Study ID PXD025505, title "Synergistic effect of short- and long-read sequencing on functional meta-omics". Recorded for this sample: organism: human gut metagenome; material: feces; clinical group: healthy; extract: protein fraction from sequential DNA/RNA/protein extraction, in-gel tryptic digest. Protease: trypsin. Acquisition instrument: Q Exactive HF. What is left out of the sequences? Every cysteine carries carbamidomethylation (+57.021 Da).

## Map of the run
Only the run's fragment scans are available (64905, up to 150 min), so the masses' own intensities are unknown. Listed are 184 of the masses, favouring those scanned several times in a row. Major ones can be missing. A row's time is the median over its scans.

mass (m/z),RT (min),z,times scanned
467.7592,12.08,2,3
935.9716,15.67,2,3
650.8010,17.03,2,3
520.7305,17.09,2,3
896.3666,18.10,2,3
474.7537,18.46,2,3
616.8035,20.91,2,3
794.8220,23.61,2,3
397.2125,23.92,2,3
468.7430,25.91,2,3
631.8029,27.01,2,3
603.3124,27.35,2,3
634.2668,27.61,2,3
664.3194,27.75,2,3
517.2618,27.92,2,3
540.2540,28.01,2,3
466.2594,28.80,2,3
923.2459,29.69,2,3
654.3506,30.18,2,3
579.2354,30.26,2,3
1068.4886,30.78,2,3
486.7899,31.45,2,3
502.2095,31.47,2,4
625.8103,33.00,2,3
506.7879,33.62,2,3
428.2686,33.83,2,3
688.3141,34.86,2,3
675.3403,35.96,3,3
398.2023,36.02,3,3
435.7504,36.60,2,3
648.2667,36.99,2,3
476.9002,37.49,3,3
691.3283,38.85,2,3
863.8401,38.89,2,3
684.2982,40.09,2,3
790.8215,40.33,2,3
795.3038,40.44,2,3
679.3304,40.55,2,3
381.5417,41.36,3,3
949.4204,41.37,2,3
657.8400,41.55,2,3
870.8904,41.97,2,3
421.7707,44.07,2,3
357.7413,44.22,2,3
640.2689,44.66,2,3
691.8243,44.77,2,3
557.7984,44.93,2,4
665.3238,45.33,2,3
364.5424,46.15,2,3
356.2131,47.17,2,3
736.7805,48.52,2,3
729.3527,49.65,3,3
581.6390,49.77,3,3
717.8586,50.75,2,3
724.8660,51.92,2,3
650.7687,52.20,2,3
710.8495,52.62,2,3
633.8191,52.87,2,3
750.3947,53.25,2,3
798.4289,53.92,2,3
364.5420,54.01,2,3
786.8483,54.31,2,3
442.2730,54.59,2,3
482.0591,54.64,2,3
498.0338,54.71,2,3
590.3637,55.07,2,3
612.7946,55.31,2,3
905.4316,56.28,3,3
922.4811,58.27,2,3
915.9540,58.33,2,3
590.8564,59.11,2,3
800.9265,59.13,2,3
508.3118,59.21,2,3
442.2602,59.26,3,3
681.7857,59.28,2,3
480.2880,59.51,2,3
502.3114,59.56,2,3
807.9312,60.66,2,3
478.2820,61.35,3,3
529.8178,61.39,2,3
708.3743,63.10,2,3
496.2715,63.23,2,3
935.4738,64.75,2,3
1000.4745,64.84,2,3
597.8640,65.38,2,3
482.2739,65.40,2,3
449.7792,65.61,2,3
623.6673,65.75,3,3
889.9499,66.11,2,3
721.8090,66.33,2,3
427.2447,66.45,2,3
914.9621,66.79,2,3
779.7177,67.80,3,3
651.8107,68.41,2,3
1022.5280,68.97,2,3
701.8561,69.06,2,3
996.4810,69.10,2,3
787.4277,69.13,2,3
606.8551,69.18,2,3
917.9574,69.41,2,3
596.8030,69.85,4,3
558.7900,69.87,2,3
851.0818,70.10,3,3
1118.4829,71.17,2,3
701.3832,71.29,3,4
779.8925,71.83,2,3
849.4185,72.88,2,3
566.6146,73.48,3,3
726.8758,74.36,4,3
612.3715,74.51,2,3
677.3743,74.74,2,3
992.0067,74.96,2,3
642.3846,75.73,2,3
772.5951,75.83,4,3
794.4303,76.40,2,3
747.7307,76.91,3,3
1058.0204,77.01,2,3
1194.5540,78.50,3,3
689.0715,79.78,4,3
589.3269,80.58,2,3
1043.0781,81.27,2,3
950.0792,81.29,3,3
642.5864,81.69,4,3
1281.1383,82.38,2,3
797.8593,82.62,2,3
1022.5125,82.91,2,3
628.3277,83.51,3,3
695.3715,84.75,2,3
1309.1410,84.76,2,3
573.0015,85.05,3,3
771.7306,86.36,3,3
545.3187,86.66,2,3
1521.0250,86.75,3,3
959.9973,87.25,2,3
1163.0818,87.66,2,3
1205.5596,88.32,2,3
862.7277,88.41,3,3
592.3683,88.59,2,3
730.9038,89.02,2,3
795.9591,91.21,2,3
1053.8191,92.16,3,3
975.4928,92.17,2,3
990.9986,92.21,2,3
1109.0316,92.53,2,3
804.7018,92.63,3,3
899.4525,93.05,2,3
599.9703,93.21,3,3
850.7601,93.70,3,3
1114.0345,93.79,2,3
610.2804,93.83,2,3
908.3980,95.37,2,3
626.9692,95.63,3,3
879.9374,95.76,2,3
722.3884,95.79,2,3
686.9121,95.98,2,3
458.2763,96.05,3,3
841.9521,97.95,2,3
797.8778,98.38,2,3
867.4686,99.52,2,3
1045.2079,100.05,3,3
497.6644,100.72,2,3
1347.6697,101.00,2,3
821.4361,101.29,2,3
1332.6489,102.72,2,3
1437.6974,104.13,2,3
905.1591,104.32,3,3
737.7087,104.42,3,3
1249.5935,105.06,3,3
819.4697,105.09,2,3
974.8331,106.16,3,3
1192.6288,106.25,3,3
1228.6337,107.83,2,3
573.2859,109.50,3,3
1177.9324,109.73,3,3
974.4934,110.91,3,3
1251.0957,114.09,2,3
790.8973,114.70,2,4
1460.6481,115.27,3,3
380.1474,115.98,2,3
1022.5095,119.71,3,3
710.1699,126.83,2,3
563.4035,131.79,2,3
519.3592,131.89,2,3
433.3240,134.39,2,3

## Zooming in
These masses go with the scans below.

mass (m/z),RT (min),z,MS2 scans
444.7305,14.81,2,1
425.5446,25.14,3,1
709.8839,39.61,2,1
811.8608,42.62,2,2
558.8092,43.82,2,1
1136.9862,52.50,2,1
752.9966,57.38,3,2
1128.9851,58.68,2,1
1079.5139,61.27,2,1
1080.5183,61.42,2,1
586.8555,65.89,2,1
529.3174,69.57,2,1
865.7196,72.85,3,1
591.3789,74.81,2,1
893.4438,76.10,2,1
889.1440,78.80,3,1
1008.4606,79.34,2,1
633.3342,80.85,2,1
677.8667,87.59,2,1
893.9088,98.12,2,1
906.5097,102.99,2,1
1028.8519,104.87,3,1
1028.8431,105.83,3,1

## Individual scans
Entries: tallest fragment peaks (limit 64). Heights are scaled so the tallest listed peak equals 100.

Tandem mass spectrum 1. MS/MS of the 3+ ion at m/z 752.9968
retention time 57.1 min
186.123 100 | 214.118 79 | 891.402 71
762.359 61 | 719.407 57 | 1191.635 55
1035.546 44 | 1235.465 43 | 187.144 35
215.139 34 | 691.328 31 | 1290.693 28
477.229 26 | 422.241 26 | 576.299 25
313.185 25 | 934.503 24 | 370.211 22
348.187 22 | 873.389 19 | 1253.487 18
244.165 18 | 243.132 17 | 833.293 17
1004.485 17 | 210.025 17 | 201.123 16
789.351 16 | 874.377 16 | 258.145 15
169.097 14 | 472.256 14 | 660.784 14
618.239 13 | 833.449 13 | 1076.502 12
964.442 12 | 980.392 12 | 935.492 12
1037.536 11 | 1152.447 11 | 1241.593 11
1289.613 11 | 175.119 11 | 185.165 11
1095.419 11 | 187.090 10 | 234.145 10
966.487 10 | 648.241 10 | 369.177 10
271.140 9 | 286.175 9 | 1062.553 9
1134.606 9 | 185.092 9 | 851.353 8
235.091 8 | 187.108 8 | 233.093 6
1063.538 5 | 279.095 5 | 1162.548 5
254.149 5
Candidate peptides:
1) YDTMHGQFDGTIEADVENSK, 0.99
Peak annotations: 234.15 (y2); 279.10 (b2); 348.19 (y3); 477.23 (y4); 576.30 (y5); 618.24 (b11-18(2+)); 648.24 (b5); 691.33 (y6); 762.36 (y7); 873.39 (y8-18); 874.38 (y8-17); 891.40 (y8); 980.39 (b8); 1004.49 (y9); 1095.42 (b9); 1152.45 (b10); 1162.55 (y11); 1235.47 (b11-18); 1253.49 (b11)

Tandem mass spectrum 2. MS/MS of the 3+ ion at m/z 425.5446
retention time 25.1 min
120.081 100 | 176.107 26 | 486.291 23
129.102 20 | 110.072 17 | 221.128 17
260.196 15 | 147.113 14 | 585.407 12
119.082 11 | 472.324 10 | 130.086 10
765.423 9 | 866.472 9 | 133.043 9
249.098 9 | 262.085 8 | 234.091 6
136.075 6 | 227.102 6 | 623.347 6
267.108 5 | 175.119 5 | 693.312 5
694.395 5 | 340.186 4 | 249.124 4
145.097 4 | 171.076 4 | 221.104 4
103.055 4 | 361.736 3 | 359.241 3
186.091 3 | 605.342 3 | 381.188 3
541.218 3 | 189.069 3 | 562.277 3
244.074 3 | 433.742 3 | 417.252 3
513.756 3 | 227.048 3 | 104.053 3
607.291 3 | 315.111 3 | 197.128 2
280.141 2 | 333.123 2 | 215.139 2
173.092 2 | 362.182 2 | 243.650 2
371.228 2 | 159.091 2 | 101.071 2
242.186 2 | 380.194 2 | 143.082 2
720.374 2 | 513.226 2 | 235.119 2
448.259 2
Candidate peptides:
1) FTCTAAHPELK, 0.99
Peak annotations: 110.07 (immonium H); 120.08 (immonium F); 129.10 (y1-18); 130.09 (y1-17); 133.04 (immonium C(cam)); 143.08 (int(AA)); 145.10 (int(TA-28)); 147.11 (y1); 173.09 (int(TA)); 221.13 (a2); 227.10 (int(PE)); 234.09 (int(TC-28)); 235.12 (int(HP)); 242.19 (y2-18); 243.65 (y4(2+)); 244.07 (int(TC-18)); 249.12 (b2); 260.20 (y2); 262.09 (int(TC)); 280.14 (int(AAH)); 315.11 (int(CTA-18)); 333.12 (int(CTA)); 340.19 (int(PEL)); 371.23 (y3-18); 381.19 (int(TAAH)); 433.74 (y8(2+)); 486.29 (y4); 513.76 (y9(2+)); 605.34 (y5-18); 623.35 (y5); 765.42 (y7); 866.47 (y8)

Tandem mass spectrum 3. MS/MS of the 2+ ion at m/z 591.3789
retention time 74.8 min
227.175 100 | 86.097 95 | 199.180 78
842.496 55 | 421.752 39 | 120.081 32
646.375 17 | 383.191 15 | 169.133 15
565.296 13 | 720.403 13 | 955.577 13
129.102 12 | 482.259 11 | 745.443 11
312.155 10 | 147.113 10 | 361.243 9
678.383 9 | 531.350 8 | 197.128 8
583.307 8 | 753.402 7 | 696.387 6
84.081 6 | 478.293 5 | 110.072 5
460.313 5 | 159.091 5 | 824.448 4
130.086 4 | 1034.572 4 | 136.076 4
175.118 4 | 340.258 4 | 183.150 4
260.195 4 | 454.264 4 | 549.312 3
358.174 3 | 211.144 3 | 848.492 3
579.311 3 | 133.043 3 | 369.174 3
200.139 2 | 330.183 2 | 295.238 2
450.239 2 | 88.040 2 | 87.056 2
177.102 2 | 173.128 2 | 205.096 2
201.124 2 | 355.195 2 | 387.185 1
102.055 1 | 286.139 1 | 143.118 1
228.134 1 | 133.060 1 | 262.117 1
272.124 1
Candidate peptides:
1) ILLPVDAVTIK, 0.99
Peak annotations: 84.08 (immonium K-17); 86.10 (immonium L/I); 88.04 (immonium D); 129.10 (y1-18); 130.09 (y1-17); 147.11 (y1); 169.13 (int(PV-28)); 173.13 (int(VT-28)); 183.15 (int(LP-28)); 197.13 (int(PV)); 199.18 (a2); 201.12 (int(VT)); 211.14 (int(LP)); 227.18 (b2); 260.20 (y2); 286.14 (int(VDA)); 312.16 (int(PVD)); 340.26 (b3); 361.24 (y3); 383.19 (int(PVDA)); 387.19 (int(DAVT)); 421.75 (y8(2+)); 460.31 (y4); 478.29 (y9(2+)); 482.26 (int(PVDAV)); 531.35 (y5); 583.31 (int(PVDAVT)); 646.38 (y6); 745.44 (y7); 842.50 (y8); 955.58 (y9)

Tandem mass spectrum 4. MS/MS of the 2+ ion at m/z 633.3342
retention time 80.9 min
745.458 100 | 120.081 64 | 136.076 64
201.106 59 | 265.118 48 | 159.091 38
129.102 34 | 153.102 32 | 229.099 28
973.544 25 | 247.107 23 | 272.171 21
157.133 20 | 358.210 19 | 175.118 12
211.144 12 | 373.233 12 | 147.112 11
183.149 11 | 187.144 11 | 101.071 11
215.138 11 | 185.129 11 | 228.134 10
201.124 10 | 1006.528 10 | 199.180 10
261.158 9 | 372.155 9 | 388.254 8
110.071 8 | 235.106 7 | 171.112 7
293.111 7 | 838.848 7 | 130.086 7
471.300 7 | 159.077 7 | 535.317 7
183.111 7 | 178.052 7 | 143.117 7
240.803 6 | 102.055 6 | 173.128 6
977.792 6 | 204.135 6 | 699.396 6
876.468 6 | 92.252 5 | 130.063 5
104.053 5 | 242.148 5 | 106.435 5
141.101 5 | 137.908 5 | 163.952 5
Candidate peptides:
1) EYPMPLFLAGK, 0.90
Peak annotations: 102.06 (a1); 104.05 (immonium M); 120.08 (immonium F); 129.10 (y1-18); 130.09 (y1-17); 136.08 (immonium Y); 147.11 (y1); 157.13 (int(LA-28)); 183.15 (int(PL-28)); 185.13 (int(LA)); 201.11 (int(PM-28)); 204.14 (y2); 211.14 (int(PL)); 229.10 (int(PM)); 242.15 (int(LAG)); 261.16 (int(LF)); 265.12 (a2); 293.11 (b2); 358.21 (int(PLF)); 372.16 (b3-18); 373.23 (y7(2+)); 388.25 (y4); 535.32 (y5); 745.46 (y7); 973.54 (y9)

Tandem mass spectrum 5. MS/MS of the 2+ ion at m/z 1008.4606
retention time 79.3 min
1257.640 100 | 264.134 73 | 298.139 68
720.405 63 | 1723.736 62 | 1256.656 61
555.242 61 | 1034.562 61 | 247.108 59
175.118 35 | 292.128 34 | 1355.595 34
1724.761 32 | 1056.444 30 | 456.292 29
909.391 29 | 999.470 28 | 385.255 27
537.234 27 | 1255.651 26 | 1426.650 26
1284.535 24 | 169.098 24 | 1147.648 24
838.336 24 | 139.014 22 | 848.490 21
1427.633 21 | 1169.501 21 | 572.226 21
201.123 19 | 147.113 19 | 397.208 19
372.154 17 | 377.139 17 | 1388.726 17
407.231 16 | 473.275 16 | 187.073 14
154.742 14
Candidate peptides:
1) QYPAEAADLFAACEEMAK isolated at M+1, 0.90
Peak annotations: 147.11 (y1); 201.12 (y2-17); 264.13 (a2); 292.13 (b2); 298.14 (int(PAE)); 372.15 (b3-17); 555.24 (int(PAEAAD)); 572.23 (b5-17); 838.34 (y7); 909.39 (y8); 1056.44 (y9); 1284.54 (y11); 1355.60 (y12); 1426.65 (y13); 1723.74 (y16)

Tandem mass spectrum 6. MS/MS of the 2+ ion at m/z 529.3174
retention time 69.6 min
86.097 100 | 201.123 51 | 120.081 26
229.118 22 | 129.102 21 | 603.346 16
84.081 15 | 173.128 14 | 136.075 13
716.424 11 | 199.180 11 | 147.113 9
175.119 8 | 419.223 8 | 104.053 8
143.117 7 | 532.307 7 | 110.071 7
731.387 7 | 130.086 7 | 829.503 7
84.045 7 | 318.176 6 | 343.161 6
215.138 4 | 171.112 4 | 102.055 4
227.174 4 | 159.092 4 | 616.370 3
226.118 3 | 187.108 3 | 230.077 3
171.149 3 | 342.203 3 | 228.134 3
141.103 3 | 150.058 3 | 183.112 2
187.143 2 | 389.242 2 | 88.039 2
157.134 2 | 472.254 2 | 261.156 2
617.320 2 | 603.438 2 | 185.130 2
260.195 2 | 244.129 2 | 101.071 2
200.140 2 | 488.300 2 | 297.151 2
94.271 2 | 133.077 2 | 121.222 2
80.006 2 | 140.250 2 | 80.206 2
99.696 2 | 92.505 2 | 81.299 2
Candidate peptides:
1) DIILALTGNK, 0.99
Peak annotations: 84.08 (immonium K-17); 86.10 (immonium L/I); 88.04 (a1); 129.10 (y1-18); 130.09 (y1-17); 147.11 (y1); 157.13 (int(LA-28)); 185.13 (int(LA)); 187.14 (int(LT-28)); 199.18 (int(II-28)); 201.12 (a2); 215.14 (int(LT)); 227.17 (int(II)); 229.12 (b2); 244.13 (y2-17); 261.16 (y2); 318.18 (y3); 342.20 (b3); 419.22 (y4); 532.31 (y5); 603.35 (y6); 716.42 (y7); 829.50 (y8)

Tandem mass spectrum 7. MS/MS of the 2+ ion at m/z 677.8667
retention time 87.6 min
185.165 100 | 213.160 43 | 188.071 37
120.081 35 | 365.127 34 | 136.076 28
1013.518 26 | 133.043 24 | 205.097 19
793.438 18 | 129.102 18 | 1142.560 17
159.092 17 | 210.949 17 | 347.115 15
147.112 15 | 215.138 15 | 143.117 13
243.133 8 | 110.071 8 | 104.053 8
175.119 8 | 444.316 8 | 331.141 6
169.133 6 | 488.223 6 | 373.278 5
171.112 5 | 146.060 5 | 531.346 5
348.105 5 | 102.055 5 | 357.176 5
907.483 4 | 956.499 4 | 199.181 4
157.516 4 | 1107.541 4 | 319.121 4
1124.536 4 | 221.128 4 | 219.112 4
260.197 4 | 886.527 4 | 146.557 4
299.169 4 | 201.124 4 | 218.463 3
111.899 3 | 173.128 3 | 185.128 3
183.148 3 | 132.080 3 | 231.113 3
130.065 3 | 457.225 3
Candidate peptides:
1) VLEGYDFSALLK, 0.99
Peak annotations: 102.06 (immonium E); 120.08 (immonium F); 129.10 (y1-18); 136.08 (immonium Y); 147.11 (y1); 185.13 (int(AL)); 185.17 (a2); 213.16 (b2); 215.14 (int(LE-28)); 243.13 (int(LE)); 260.20 (y2); 373.28 (y3); 444.32 (y4); 531.35 (y5); 793.44 (y7); 956.50 (y8); 1013.52 (y9); 1124.54 (y10-18); 1142.56 (y10)

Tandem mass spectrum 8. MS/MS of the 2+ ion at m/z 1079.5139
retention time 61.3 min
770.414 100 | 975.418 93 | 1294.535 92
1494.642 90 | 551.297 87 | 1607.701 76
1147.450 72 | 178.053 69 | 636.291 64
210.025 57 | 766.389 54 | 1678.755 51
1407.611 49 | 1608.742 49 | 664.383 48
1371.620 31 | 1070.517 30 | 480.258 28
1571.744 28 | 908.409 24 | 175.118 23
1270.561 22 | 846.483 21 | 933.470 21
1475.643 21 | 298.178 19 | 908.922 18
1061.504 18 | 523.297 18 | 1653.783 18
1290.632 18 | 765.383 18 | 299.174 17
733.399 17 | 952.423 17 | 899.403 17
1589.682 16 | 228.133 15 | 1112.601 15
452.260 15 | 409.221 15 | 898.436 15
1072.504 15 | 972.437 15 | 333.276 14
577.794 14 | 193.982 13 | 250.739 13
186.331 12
Candidate peptides:
1) ALASHALSIFGDHSDVMACR, 0.99
Peak annotations: 175.12 (y1); 409.22 (int(LASH)); 452.26 (a5); 480.26 (b5); 523.30 (a6); 551.30 (b6); 636.29 (y5); 664.38 (b7); 733.40 (b8-18); 846.48 (b9-18); 899.40 (y16-18(2+)); 908.41 (y16(2+)); 975.42 (y8); 1070.52 (precursor-18(2+)); 1147.45 (y10); 1294.54 (y11); 1407.61 (y12); 1494.64 (y13); 1607.70 (y14); 1678.76 (y15)

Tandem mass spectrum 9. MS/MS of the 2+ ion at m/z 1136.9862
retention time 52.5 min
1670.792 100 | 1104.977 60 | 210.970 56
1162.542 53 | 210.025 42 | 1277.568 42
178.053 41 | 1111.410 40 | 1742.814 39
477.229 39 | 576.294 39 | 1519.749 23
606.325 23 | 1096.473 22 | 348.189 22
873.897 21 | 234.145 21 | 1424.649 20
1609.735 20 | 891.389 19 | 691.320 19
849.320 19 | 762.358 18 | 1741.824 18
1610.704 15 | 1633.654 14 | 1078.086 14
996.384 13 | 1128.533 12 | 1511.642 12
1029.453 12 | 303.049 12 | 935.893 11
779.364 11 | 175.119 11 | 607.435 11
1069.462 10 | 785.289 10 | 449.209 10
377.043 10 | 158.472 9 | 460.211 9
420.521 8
Compared with scan 1, this peptide measures about 15.99 Da heavier. Shared peaks include scan 1's y2, y3, y4, y5, y6, y7, y8 and y11. Moved by the same mass: scan 1's b8 to 996.38, b9 to 1111.41.
Candidate peptides:
1) YDTM[+15.9949]HGQFDGTIEADVENSK, 0.99
Peak annotations: 234.15 (y2); 348.19 (y3); 460.21 (y4-17); 477.23 (y4); 576.29 (y5); 691.32 (y6); 762.36 (y7); 849.32 (b7); 873.90 (y16(2+)); 891.39 (y8); 996.38 (b8); 1104.98 (precursor-64(2+)); 1111.41 (b9); 1162.54 (y11); 1277.57 (y12); 1424.65 (y13); 1609.74 (y15)

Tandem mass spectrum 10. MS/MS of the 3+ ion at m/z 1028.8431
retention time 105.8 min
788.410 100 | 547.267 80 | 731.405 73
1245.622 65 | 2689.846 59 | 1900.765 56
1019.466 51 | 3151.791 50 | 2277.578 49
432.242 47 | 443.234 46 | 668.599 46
Candidate peptides:
1) ELLSFYDFDGDNTPIIQGSALGALN[+0.9840]GVEK, 0.50
Peak annotations: 432.24 (y4); 547.27 (y5); 731.41 (y7); 788.41 (y8)

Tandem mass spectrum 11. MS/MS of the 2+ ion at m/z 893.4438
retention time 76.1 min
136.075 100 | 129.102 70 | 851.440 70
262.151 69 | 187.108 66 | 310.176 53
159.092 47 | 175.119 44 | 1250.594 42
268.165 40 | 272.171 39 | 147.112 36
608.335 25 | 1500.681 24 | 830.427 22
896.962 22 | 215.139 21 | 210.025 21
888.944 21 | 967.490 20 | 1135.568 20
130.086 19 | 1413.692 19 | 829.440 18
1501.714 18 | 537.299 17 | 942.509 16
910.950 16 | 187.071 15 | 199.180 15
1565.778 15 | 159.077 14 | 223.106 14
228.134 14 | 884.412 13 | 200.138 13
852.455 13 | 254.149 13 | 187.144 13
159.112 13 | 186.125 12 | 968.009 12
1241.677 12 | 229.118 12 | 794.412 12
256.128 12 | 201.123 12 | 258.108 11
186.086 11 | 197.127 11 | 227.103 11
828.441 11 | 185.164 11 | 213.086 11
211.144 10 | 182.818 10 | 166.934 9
Candidate peptides:
1) VSVSYDGNIGWANIYK, 0.99
Peak annotations: 129.10 (y1-18); 130.09 (y1-17); 136.08 (immonium Y); 147.11 (y1); 159.09 (immonium W); 159.11 (a2); 186.09 (int(AN)); 187.11 (b2); 200.14 (int(NI-28)); 228.13 (int(NI)); 268.17 (b3-18); 310.18 (y2); 537.30 (y4); 608.34 (y5); 794.41 (y6); 851.44 (y7); 1135.57 (y10); 1250.59 (y11); 1413.69 (y12); 1500.68 (y13)

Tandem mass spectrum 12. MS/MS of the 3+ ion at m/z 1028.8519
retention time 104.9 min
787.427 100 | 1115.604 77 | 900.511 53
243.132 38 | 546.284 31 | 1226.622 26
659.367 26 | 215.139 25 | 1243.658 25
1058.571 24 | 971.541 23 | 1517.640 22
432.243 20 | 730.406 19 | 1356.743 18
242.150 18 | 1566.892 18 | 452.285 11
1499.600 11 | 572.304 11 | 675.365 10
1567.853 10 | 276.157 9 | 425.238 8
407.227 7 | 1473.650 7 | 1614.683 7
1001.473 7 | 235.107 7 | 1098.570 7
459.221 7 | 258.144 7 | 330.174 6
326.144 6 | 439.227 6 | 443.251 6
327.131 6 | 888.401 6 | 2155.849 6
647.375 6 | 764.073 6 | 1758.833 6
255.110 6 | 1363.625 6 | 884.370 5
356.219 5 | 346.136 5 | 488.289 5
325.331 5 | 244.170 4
Candidate peptides:
1) ELLSFYDFDGDNTPIIQGSALGALNGVEK isolated at M+1, 0.98
Peak annotations: 215.14 (a2); 235.11 (int(SF)); 242.15 (int(IQ)); 243.13 (b2); 258.14 (y2-18); 276.16 (y2); 356.22 (b3); 425.24 (b4-18); 432.24 (y4); 443.25 (b4); 452.29 (int(PIIQ)); 546.28 (y5); 572.30 (b5-18); 659.37 (y6); 730.41 (y7); 787.43 (y8); 900.51 (y9); 971.54 (y10); 1058.57 (y11); 1098.57 (y12-17); 1115.60 (y12); 1226.62 (y13-17); 1243.66 (y13); 1356.74 (y14); 1517.64 (b13); 1566.89 (y16); 1614.68 (b14)

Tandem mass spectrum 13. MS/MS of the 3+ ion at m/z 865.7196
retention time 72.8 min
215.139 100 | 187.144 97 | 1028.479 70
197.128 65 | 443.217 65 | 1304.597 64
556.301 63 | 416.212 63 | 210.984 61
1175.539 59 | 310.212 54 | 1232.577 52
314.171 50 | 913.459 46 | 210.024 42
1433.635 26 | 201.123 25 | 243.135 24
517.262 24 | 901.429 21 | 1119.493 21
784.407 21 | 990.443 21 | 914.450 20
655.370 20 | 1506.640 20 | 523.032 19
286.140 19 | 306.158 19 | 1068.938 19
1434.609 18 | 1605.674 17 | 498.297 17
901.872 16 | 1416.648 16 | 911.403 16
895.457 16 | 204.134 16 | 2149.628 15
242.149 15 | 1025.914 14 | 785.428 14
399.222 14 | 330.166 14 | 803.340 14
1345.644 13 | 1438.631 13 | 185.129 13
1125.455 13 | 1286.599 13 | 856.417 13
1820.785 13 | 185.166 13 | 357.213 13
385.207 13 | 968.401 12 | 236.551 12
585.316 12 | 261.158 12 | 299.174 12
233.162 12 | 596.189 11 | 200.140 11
Candidate peptides:
1) ITLESNDTDGNEEFDEEVLHMR isolated at M+2, 0.85
2) ITLESNDTDGN[+0.9840]EEFDEEVLHMR isolated at M+1, 0.10
The extra dalton could be deamidation or an isotope peak.
Peak annotations (top candidate): 187.14 (a2); 197.13 (b2-18); 215.14 (b2); 243.14 (int(LE)); 306.16 (y2); 310.21 (b3-18); 330.17 (int(LES)); 443.22 (y3); 556.30 (y4); 655.37 (y5); 784.41 (y6); 901.87 (y15-18(2+)); 913.46 (y7); 968.40 (y16(2+)); 1028.48 (y8); 1068.94 (y18(2+)); 1175.54 (y9); 1304.60 (y10); 1433.64 (y11); 1820.79 (y15)

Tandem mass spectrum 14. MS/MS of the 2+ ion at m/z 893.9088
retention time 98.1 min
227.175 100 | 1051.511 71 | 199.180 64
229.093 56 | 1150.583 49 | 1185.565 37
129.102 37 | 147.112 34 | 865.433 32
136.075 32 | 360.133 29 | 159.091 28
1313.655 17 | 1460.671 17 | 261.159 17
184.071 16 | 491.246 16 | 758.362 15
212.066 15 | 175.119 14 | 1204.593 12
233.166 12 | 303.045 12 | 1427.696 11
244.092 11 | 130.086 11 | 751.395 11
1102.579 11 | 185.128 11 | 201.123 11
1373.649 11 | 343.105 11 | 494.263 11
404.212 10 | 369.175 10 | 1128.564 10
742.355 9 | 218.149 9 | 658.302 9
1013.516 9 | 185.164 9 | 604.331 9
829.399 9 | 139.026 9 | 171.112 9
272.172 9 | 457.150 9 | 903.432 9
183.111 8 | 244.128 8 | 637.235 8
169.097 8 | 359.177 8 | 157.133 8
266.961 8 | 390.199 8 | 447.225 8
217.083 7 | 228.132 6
Candidate peptides:
1) NNMNYVWNFLSDAAK, 0.90
Peak annotations: 129.10 (y1-18); 130.09 (y1-17); 136.08 (immonium Y); 147.11 (y1); 159.09 (immonium W); 201.12 (y2-17); 212.07 (b2-17); 218.15 (y2); 229.09 (b2); 233.17 (int(FL-28)); 261.16 (int(FL)); 343.11 (b3-17); 360.13 (b3); 404.21 (y4); 457.15 (b4-17); 491.25 (y5); 604.33 (y6); 637.24 (b5); 751.40 (y7); 865.43 (y8); 1051.51 (y9); 1150.58 (y10); 1313.66 (y11); 1427.70 (y12)

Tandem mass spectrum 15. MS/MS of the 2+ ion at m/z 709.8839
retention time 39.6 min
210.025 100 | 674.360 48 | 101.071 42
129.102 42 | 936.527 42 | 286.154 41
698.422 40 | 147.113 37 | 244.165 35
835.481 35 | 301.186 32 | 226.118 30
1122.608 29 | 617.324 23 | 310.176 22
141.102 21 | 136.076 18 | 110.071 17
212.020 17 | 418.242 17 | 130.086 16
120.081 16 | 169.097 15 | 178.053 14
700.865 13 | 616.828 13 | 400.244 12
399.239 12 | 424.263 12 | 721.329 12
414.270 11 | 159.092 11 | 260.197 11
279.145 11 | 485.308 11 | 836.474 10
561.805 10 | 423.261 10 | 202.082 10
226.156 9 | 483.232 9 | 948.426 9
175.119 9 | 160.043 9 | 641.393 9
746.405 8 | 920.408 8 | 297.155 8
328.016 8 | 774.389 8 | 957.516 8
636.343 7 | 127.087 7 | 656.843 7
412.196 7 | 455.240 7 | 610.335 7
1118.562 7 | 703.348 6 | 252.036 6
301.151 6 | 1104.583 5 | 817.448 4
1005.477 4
Candidate peptides:
1) APQWTHGGVALGPK, 0.99
Peak annotations: 101.07 (immonium Q); 110.07 (immonium H); 129.10 (y1-18); 130.09 (y1-17); 141.10 (a2); 147.11 (y1); 159.09 (immonium W); 169.10 (b2); 226.12 (int(PQ)); 226.16 (y2-18); 244.17 (y2); 279.15 (b3-18); 297.16 (b3); 301.19 (y3); 412.20 (int(PQW)); 414.27 (y4); 418.24 (y9(2+)); 455.24 (a4); 483.23 (b4); 485.31 (y5); 561.81 (y11(2+)); 616.83 (y12-18(2+)); 617.32 (y12-17(2+)); 641.39 (y7); 674.36 (y13(2+)); 698.42 (y8); 835.48 (y9); 936.53 (y10); 1005.48 (b10); 1104.58 (y11-18); 1118.56 (b11); 1122.61 (y11)

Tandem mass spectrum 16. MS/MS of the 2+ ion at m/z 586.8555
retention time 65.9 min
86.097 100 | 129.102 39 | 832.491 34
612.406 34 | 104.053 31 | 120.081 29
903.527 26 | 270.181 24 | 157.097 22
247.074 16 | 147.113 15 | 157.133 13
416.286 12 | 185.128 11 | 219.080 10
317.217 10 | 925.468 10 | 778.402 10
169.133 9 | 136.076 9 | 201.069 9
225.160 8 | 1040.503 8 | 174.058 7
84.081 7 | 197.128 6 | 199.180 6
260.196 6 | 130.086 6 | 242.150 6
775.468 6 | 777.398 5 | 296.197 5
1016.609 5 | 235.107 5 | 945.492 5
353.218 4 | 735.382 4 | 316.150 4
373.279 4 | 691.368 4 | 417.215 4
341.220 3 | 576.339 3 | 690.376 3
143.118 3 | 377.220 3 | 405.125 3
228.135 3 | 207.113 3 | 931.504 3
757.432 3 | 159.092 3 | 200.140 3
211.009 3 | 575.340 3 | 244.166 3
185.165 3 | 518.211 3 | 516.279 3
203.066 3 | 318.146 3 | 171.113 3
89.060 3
Candidate peptides:
1) GVLAGYPVVGLK, 0.99
Peak annotations: 84.08 (immonium K-17); 86.10 (immonium L/I); 129.10 (a2); 130.09 (y1-17); 136.08 (immonium Y); 143.12 (int(GL-28)); 147.11 (y1); 157.10 (b2); 157.13 (int(LA-28)); 169.13 (int(PV-28)); 171.11 (int(GL)); 185.13 (int(LA)); 197.13 (int(PV)); 242.15 (int(LAG)); 260.20 (y2); 270.18 (b3); 296.20 (int(PVV)); 317.22 (y3); 318.15 (int(GYP)); 341.22 (b4); 353.22 (int(PVVG)); 416.29 (y4); 417.22 (int(GYPV)); 612.41 (y6); 775.47 (y7); 832.49 (y8); 903.53 (y9); 1016.61 (y10)

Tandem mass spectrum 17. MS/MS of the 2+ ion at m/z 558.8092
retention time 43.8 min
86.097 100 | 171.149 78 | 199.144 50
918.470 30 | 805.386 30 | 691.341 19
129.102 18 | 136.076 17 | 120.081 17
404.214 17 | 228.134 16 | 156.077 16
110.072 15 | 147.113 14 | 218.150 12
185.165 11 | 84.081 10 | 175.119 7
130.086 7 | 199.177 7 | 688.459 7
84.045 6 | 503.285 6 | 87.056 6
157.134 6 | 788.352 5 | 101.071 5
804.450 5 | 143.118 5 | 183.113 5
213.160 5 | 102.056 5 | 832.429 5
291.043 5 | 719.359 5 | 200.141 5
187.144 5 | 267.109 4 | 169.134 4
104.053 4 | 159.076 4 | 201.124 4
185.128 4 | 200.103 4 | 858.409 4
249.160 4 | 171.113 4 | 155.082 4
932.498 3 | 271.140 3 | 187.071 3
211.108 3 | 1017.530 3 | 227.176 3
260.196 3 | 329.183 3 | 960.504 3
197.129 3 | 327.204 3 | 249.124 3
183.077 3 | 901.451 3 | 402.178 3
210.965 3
Candidate peptides:
1) IVVNMGVGEAK, 0.99
Peak annotations: 84.05 (immonium E-18); 84.08 (immonium K-17); 86.10 (immonium L/I); 87.06 (immonium N); 102.06 (immonium E); 104.05 (immonium M); 129.10 (y1-18); 130.09 (y1-17); 147.11 (y1); 185.17 (a2); 200.14 (y2-18); 201.12 (y2-17); 213.16 (b2); 218.15 (y2); 329.18 (y3-18); 402.18 (int(VNMG)); 404.21 (y4); 503.29 (y5); 691.34 (y7); 805.39 (y8)

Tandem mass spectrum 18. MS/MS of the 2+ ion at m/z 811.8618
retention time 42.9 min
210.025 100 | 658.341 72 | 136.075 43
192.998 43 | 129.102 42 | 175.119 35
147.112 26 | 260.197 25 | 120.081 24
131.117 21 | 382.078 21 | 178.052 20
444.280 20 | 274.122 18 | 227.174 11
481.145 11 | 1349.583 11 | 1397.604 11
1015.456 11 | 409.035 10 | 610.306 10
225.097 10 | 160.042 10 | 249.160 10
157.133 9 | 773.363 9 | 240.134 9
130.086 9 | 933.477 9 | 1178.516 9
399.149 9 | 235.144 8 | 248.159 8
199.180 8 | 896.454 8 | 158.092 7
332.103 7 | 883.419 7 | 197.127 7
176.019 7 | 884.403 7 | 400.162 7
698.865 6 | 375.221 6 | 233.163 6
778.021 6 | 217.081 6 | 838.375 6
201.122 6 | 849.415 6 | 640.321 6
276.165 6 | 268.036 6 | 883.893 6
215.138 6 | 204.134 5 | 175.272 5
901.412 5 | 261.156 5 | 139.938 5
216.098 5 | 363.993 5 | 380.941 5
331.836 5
Candidate peptides:
1) LCGNYNQDPADDLK, 0.99
Peak annotations: 129.10 (y1-18); 130.09 (y1-17); 136.08 (immonium Y); 147.11 (y1); 260.20 (y2); 274.12 (b2); 332.10 (int(CGN)); 375.22 (y3); 399.15 (int(DPAD)); 640.32 (y6-18); 658.34 (y6); 773.36 (y7); 883.42 (y8-18); 884.40 (y8-17); 901.41 (y8); 1015.46 (y9); 1178.52 (y10); 1349.58 (y12)

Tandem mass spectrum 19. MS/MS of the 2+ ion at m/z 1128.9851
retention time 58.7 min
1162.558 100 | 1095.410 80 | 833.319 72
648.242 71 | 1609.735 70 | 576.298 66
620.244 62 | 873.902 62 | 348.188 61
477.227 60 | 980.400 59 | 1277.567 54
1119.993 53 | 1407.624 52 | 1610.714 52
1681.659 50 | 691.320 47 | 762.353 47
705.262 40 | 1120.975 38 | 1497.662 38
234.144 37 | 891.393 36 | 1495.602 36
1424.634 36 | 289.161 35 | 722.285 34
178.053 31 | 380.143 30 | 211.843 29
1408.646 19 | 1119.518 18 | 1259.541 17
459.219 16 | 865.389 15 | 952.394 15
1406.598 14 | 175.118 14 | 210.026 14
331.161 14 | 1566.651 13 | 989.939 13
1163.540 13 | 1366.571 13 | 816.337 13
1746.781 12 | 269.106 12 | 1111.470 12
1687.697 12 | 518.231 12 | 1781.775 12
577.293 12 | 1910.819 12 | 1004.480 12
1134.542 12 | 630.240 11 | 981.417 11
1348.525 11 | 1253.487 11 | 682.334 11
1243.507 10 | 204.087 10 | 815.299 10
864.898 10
The same neutral mass as scan 1, at another charge, but 2 min later. Recurring here: scan 1's y3, y4, y5, y6, y7, y8, y9 and y11.
Candidate peptides:
1) YDTMHGQFDGTIEADVENSK, 0.99
Peak annotations: 234.14 (y2); 269.11 (int(MH)); 331.16 (y3-17); 348.19 (y3); 380.14 (b3); 459.22 (y4-18); 477.23 (y4); 576.30 (y5); 620.24 (a5); 630.24 (b5-18); 648.24 (b5); 691.32 (y6); 705.26 (b6); 762.35 (y7); 815.30 (b7-18); 833.32 (b7); 864.90 (y16-18(2+)); 865.39 (y16-17(2+)); 873.90 (y16(2+)); 891.39 (y8); 952.39 (a8); 980.40 (b8); 981.42 (y18-17(2+)); 989.94 (y18(2+)); 1004.48 (y9); 1095.41 (b9); 1119.99 (precursor-18(2+)); 1162.56 (y11); 1253.49 (b11); 1277.57 (y12); 1366.57 (b12); 1407.62 (y13-17); 1424.63 (y13); 1495.60 (b13); 1566.65 (b14); 1609.74 (y15); 1681.66 (b15); 1746.78 (y16)

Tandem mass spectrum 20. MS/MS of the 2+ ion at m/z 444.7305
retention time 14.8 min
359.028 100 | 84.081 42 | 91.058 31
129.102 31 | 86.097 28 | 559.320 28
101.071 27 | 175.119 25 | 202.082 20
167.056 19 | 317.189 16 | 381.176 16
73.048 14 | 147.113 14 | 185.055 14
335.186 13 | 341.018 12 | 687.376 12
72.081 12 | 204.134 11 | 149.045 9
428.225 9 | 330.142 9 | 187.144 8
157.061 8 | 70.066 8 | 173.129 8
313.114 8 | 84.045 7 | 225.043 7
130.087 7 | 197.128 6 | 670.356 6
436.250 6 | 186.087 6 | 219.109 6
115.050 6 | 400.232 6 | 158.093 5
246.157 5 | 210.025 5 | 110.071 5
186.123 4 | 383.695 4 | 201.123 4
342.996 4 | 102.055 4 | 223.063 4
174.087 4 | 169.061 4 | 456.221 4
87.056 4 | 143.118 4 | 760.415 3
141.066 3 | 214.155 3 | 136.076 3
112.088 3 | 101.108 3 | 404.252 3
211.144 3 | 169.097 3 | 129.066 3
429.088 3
Candidate peptides:
1) SNQIEAAR, 0.99
Peak annotations: 84.05 (immonium E-18); 86.10 (immonium L/I); 87.06 (immonium N); 101.07 (immonium Q); 102.06 (immonium E); 112.09 (immonium R-17); 158.09 (y1-17); 174.09 (a2); 175.12 (y1); 185.06 (b2-17); 202.08 (b2); 246.16 (y2); 313.11 (b3-17); 317.19 (y3); 330.14 (b3); 335.19 (y6-18(2+)); 428.23 (y4-18); 559.32 (y5); 670.36 (y6-17); 687.38 (y6)

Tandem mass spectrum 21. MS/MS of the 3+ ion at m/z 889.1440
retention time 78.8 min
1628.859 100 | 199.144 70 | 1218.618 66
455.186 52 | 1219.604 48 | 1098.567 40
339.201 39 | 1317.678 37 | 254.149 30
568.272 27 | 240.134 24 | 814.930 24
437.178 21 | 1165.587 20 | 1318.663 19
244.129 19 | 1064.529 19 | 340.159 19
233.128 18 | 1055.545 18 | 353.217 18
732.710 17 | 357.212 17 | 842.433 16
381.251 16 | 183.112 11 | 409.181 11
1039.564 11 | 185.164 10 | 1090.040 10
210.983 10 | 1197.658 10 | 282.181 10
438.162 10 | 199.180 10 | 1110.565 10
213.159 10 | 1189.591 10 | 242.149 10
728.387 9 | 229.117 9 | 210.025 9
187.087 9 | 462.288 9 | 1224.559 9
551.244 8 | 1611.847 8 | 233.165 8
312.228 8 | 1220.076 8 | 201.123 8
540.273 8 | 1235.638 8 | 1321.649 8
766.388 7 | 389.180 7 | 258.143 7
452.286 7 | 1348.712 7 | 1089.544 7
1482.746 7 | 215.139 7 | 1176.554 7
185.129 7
Candidate peptides: no confident match

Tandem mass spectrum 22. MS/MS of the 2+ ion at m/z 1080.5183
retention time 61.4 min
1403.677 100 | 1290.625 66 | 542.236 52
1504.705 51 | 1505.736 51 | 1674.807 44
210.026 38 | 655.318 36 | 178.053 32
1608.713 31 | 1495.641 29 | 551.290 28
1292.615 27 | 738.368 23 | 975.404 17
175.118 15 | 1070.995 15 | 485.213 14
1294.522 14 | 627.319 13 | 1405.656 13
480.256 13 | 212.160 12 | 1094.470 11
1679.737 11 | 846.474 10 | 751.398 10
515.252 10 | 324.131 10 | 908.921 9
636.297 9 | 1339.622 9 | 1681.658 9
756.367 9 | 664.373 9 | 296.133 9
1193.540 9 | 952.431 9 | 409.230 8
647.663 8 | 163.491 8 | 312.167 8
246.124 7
Candidate peptides:
1) ALASHALSIFGDHSDVMACR isolated at M+2, 0.90
Peak annotations: 175.12 (y1); 296.13 (int(ASH)); 480.26 (b5); 551.29 (b6); 636.30 (y5); 664.37 (b7); 751.40 (b8); 846.47 (b9-18); 975.40 (y8); 1071.00 (precursor-17(2+)); 1294.52 (y11); 1504.71 (b15-18)
Likely co-fragmented peptide: AFEHGITPIVCCGETLAQR/2 at m/z 1080.02, with 485.21 (b4); 542.24 (b5); 655.32 (b6); 756.37 (b7); 1094.47 (y9); 1193.54 (y10); 1403.68 (y12)

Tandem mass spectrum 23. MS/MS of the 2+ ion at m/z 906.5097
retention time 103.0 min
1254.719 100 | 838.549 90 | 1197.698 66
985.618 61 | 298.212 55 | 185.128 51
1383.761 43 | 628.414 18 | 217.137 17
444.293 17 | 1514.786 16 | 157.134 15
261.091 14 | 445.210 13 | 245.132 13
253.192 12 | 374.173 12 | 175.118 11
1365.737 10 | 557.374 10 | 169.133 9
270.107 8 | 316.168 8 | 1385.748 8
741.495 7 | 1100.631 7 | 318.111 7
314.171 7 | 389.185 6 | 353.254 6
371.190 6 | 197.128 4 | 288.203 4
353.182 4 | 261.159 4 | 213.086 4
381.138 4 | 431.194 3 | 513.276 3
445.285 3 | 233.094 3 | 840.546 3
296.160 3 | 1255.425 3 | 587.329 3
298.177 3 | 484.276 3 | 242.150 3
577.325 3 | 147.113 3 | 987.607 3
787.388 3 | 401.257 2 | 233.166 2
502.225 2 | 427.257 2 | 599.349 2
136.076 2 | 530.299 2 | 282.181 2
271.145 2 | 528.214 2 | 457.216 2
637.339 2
Candidate peptides:
1) LALMEGPDFPIALGVIR, 0.99
Peak annotations: 157.13 (a2); 175.12 (y1); 185.13 (b2); 213.09 (int(PD)); 217.14 (int(LM-28)); 233.09 (int(ME-28)); 242.15 (int(ALG)); 245.13 (int(LM)); 261.09 (int(ME)); 270.11 (int(GPD)); 282.18 (int(PIA)); 288.20 (y2); 298.21 (b3); 316.17 (int(ALM)); 318.11 (int(MEG)); 374.17 (int(LME)); 431.19 (int(LMEG)); 444.29 (y4); 445.21 (int(ALME)); 557.37 (y5); 599.35 (y11(2+)); 628.41 (y6); 741.50 (y7); 838.55 (y8); 985.62 (y9); 1197.70 (y11); 1254.72 (y12); 1365.74 (y13-18); 1383.76 (y13)

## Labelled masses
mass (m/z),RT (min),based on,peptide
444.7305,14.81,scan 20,SNQIEAAR
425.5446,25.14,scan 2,FTCTAAHPELK
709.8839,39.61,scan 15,APQWTHGGVALGPK
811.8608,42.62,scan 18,LCGNYNQDPADDLK
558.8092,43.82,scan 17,IVVNMGVGEAK
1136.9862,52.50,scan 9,YDTM[+15.9949]HGQFDGTIEADVENSK
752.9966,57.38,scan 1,YDTMHGQFDGTIEADVENSK
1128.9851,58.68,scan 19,YDTMHGQFDGTIEADVENSK
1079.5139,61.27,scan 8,ALASHALSIFGDHSDVMACR
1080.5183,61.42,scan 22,ALASHALSIFGDHSDVMACR isolated at M+2
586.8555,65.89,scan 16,GVLAGYPVVGLK
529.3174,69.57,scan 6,DIILALTGNK
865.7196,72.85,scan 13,ITLESNDTDGNEEFDEEVLHMR isolated at M+2
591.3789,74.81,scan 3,ILLPVDAVTIK
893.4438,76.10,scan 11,VSVSYDGNIGWANIYK
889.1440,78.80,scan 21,no label
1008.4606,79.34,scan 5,QYPAEAADLFAACEEMAK isolated at M+1
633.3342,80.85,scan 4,EYPMPLFLAGK
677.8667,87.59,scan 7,VLEGYDFSALLK
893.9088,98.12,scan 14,NNMNYVWNFLSDAAK
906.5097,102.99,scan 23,LALMEGPDFPIALGVIR
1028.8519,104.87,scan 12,ELLSFYDFDGDNTPIIQGSALGALNGVEK isolated at M+1
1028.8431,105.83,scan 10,ELLSFYDFDGDNTPIIQGSALGALN[+0.9840]GVEK (uncertain)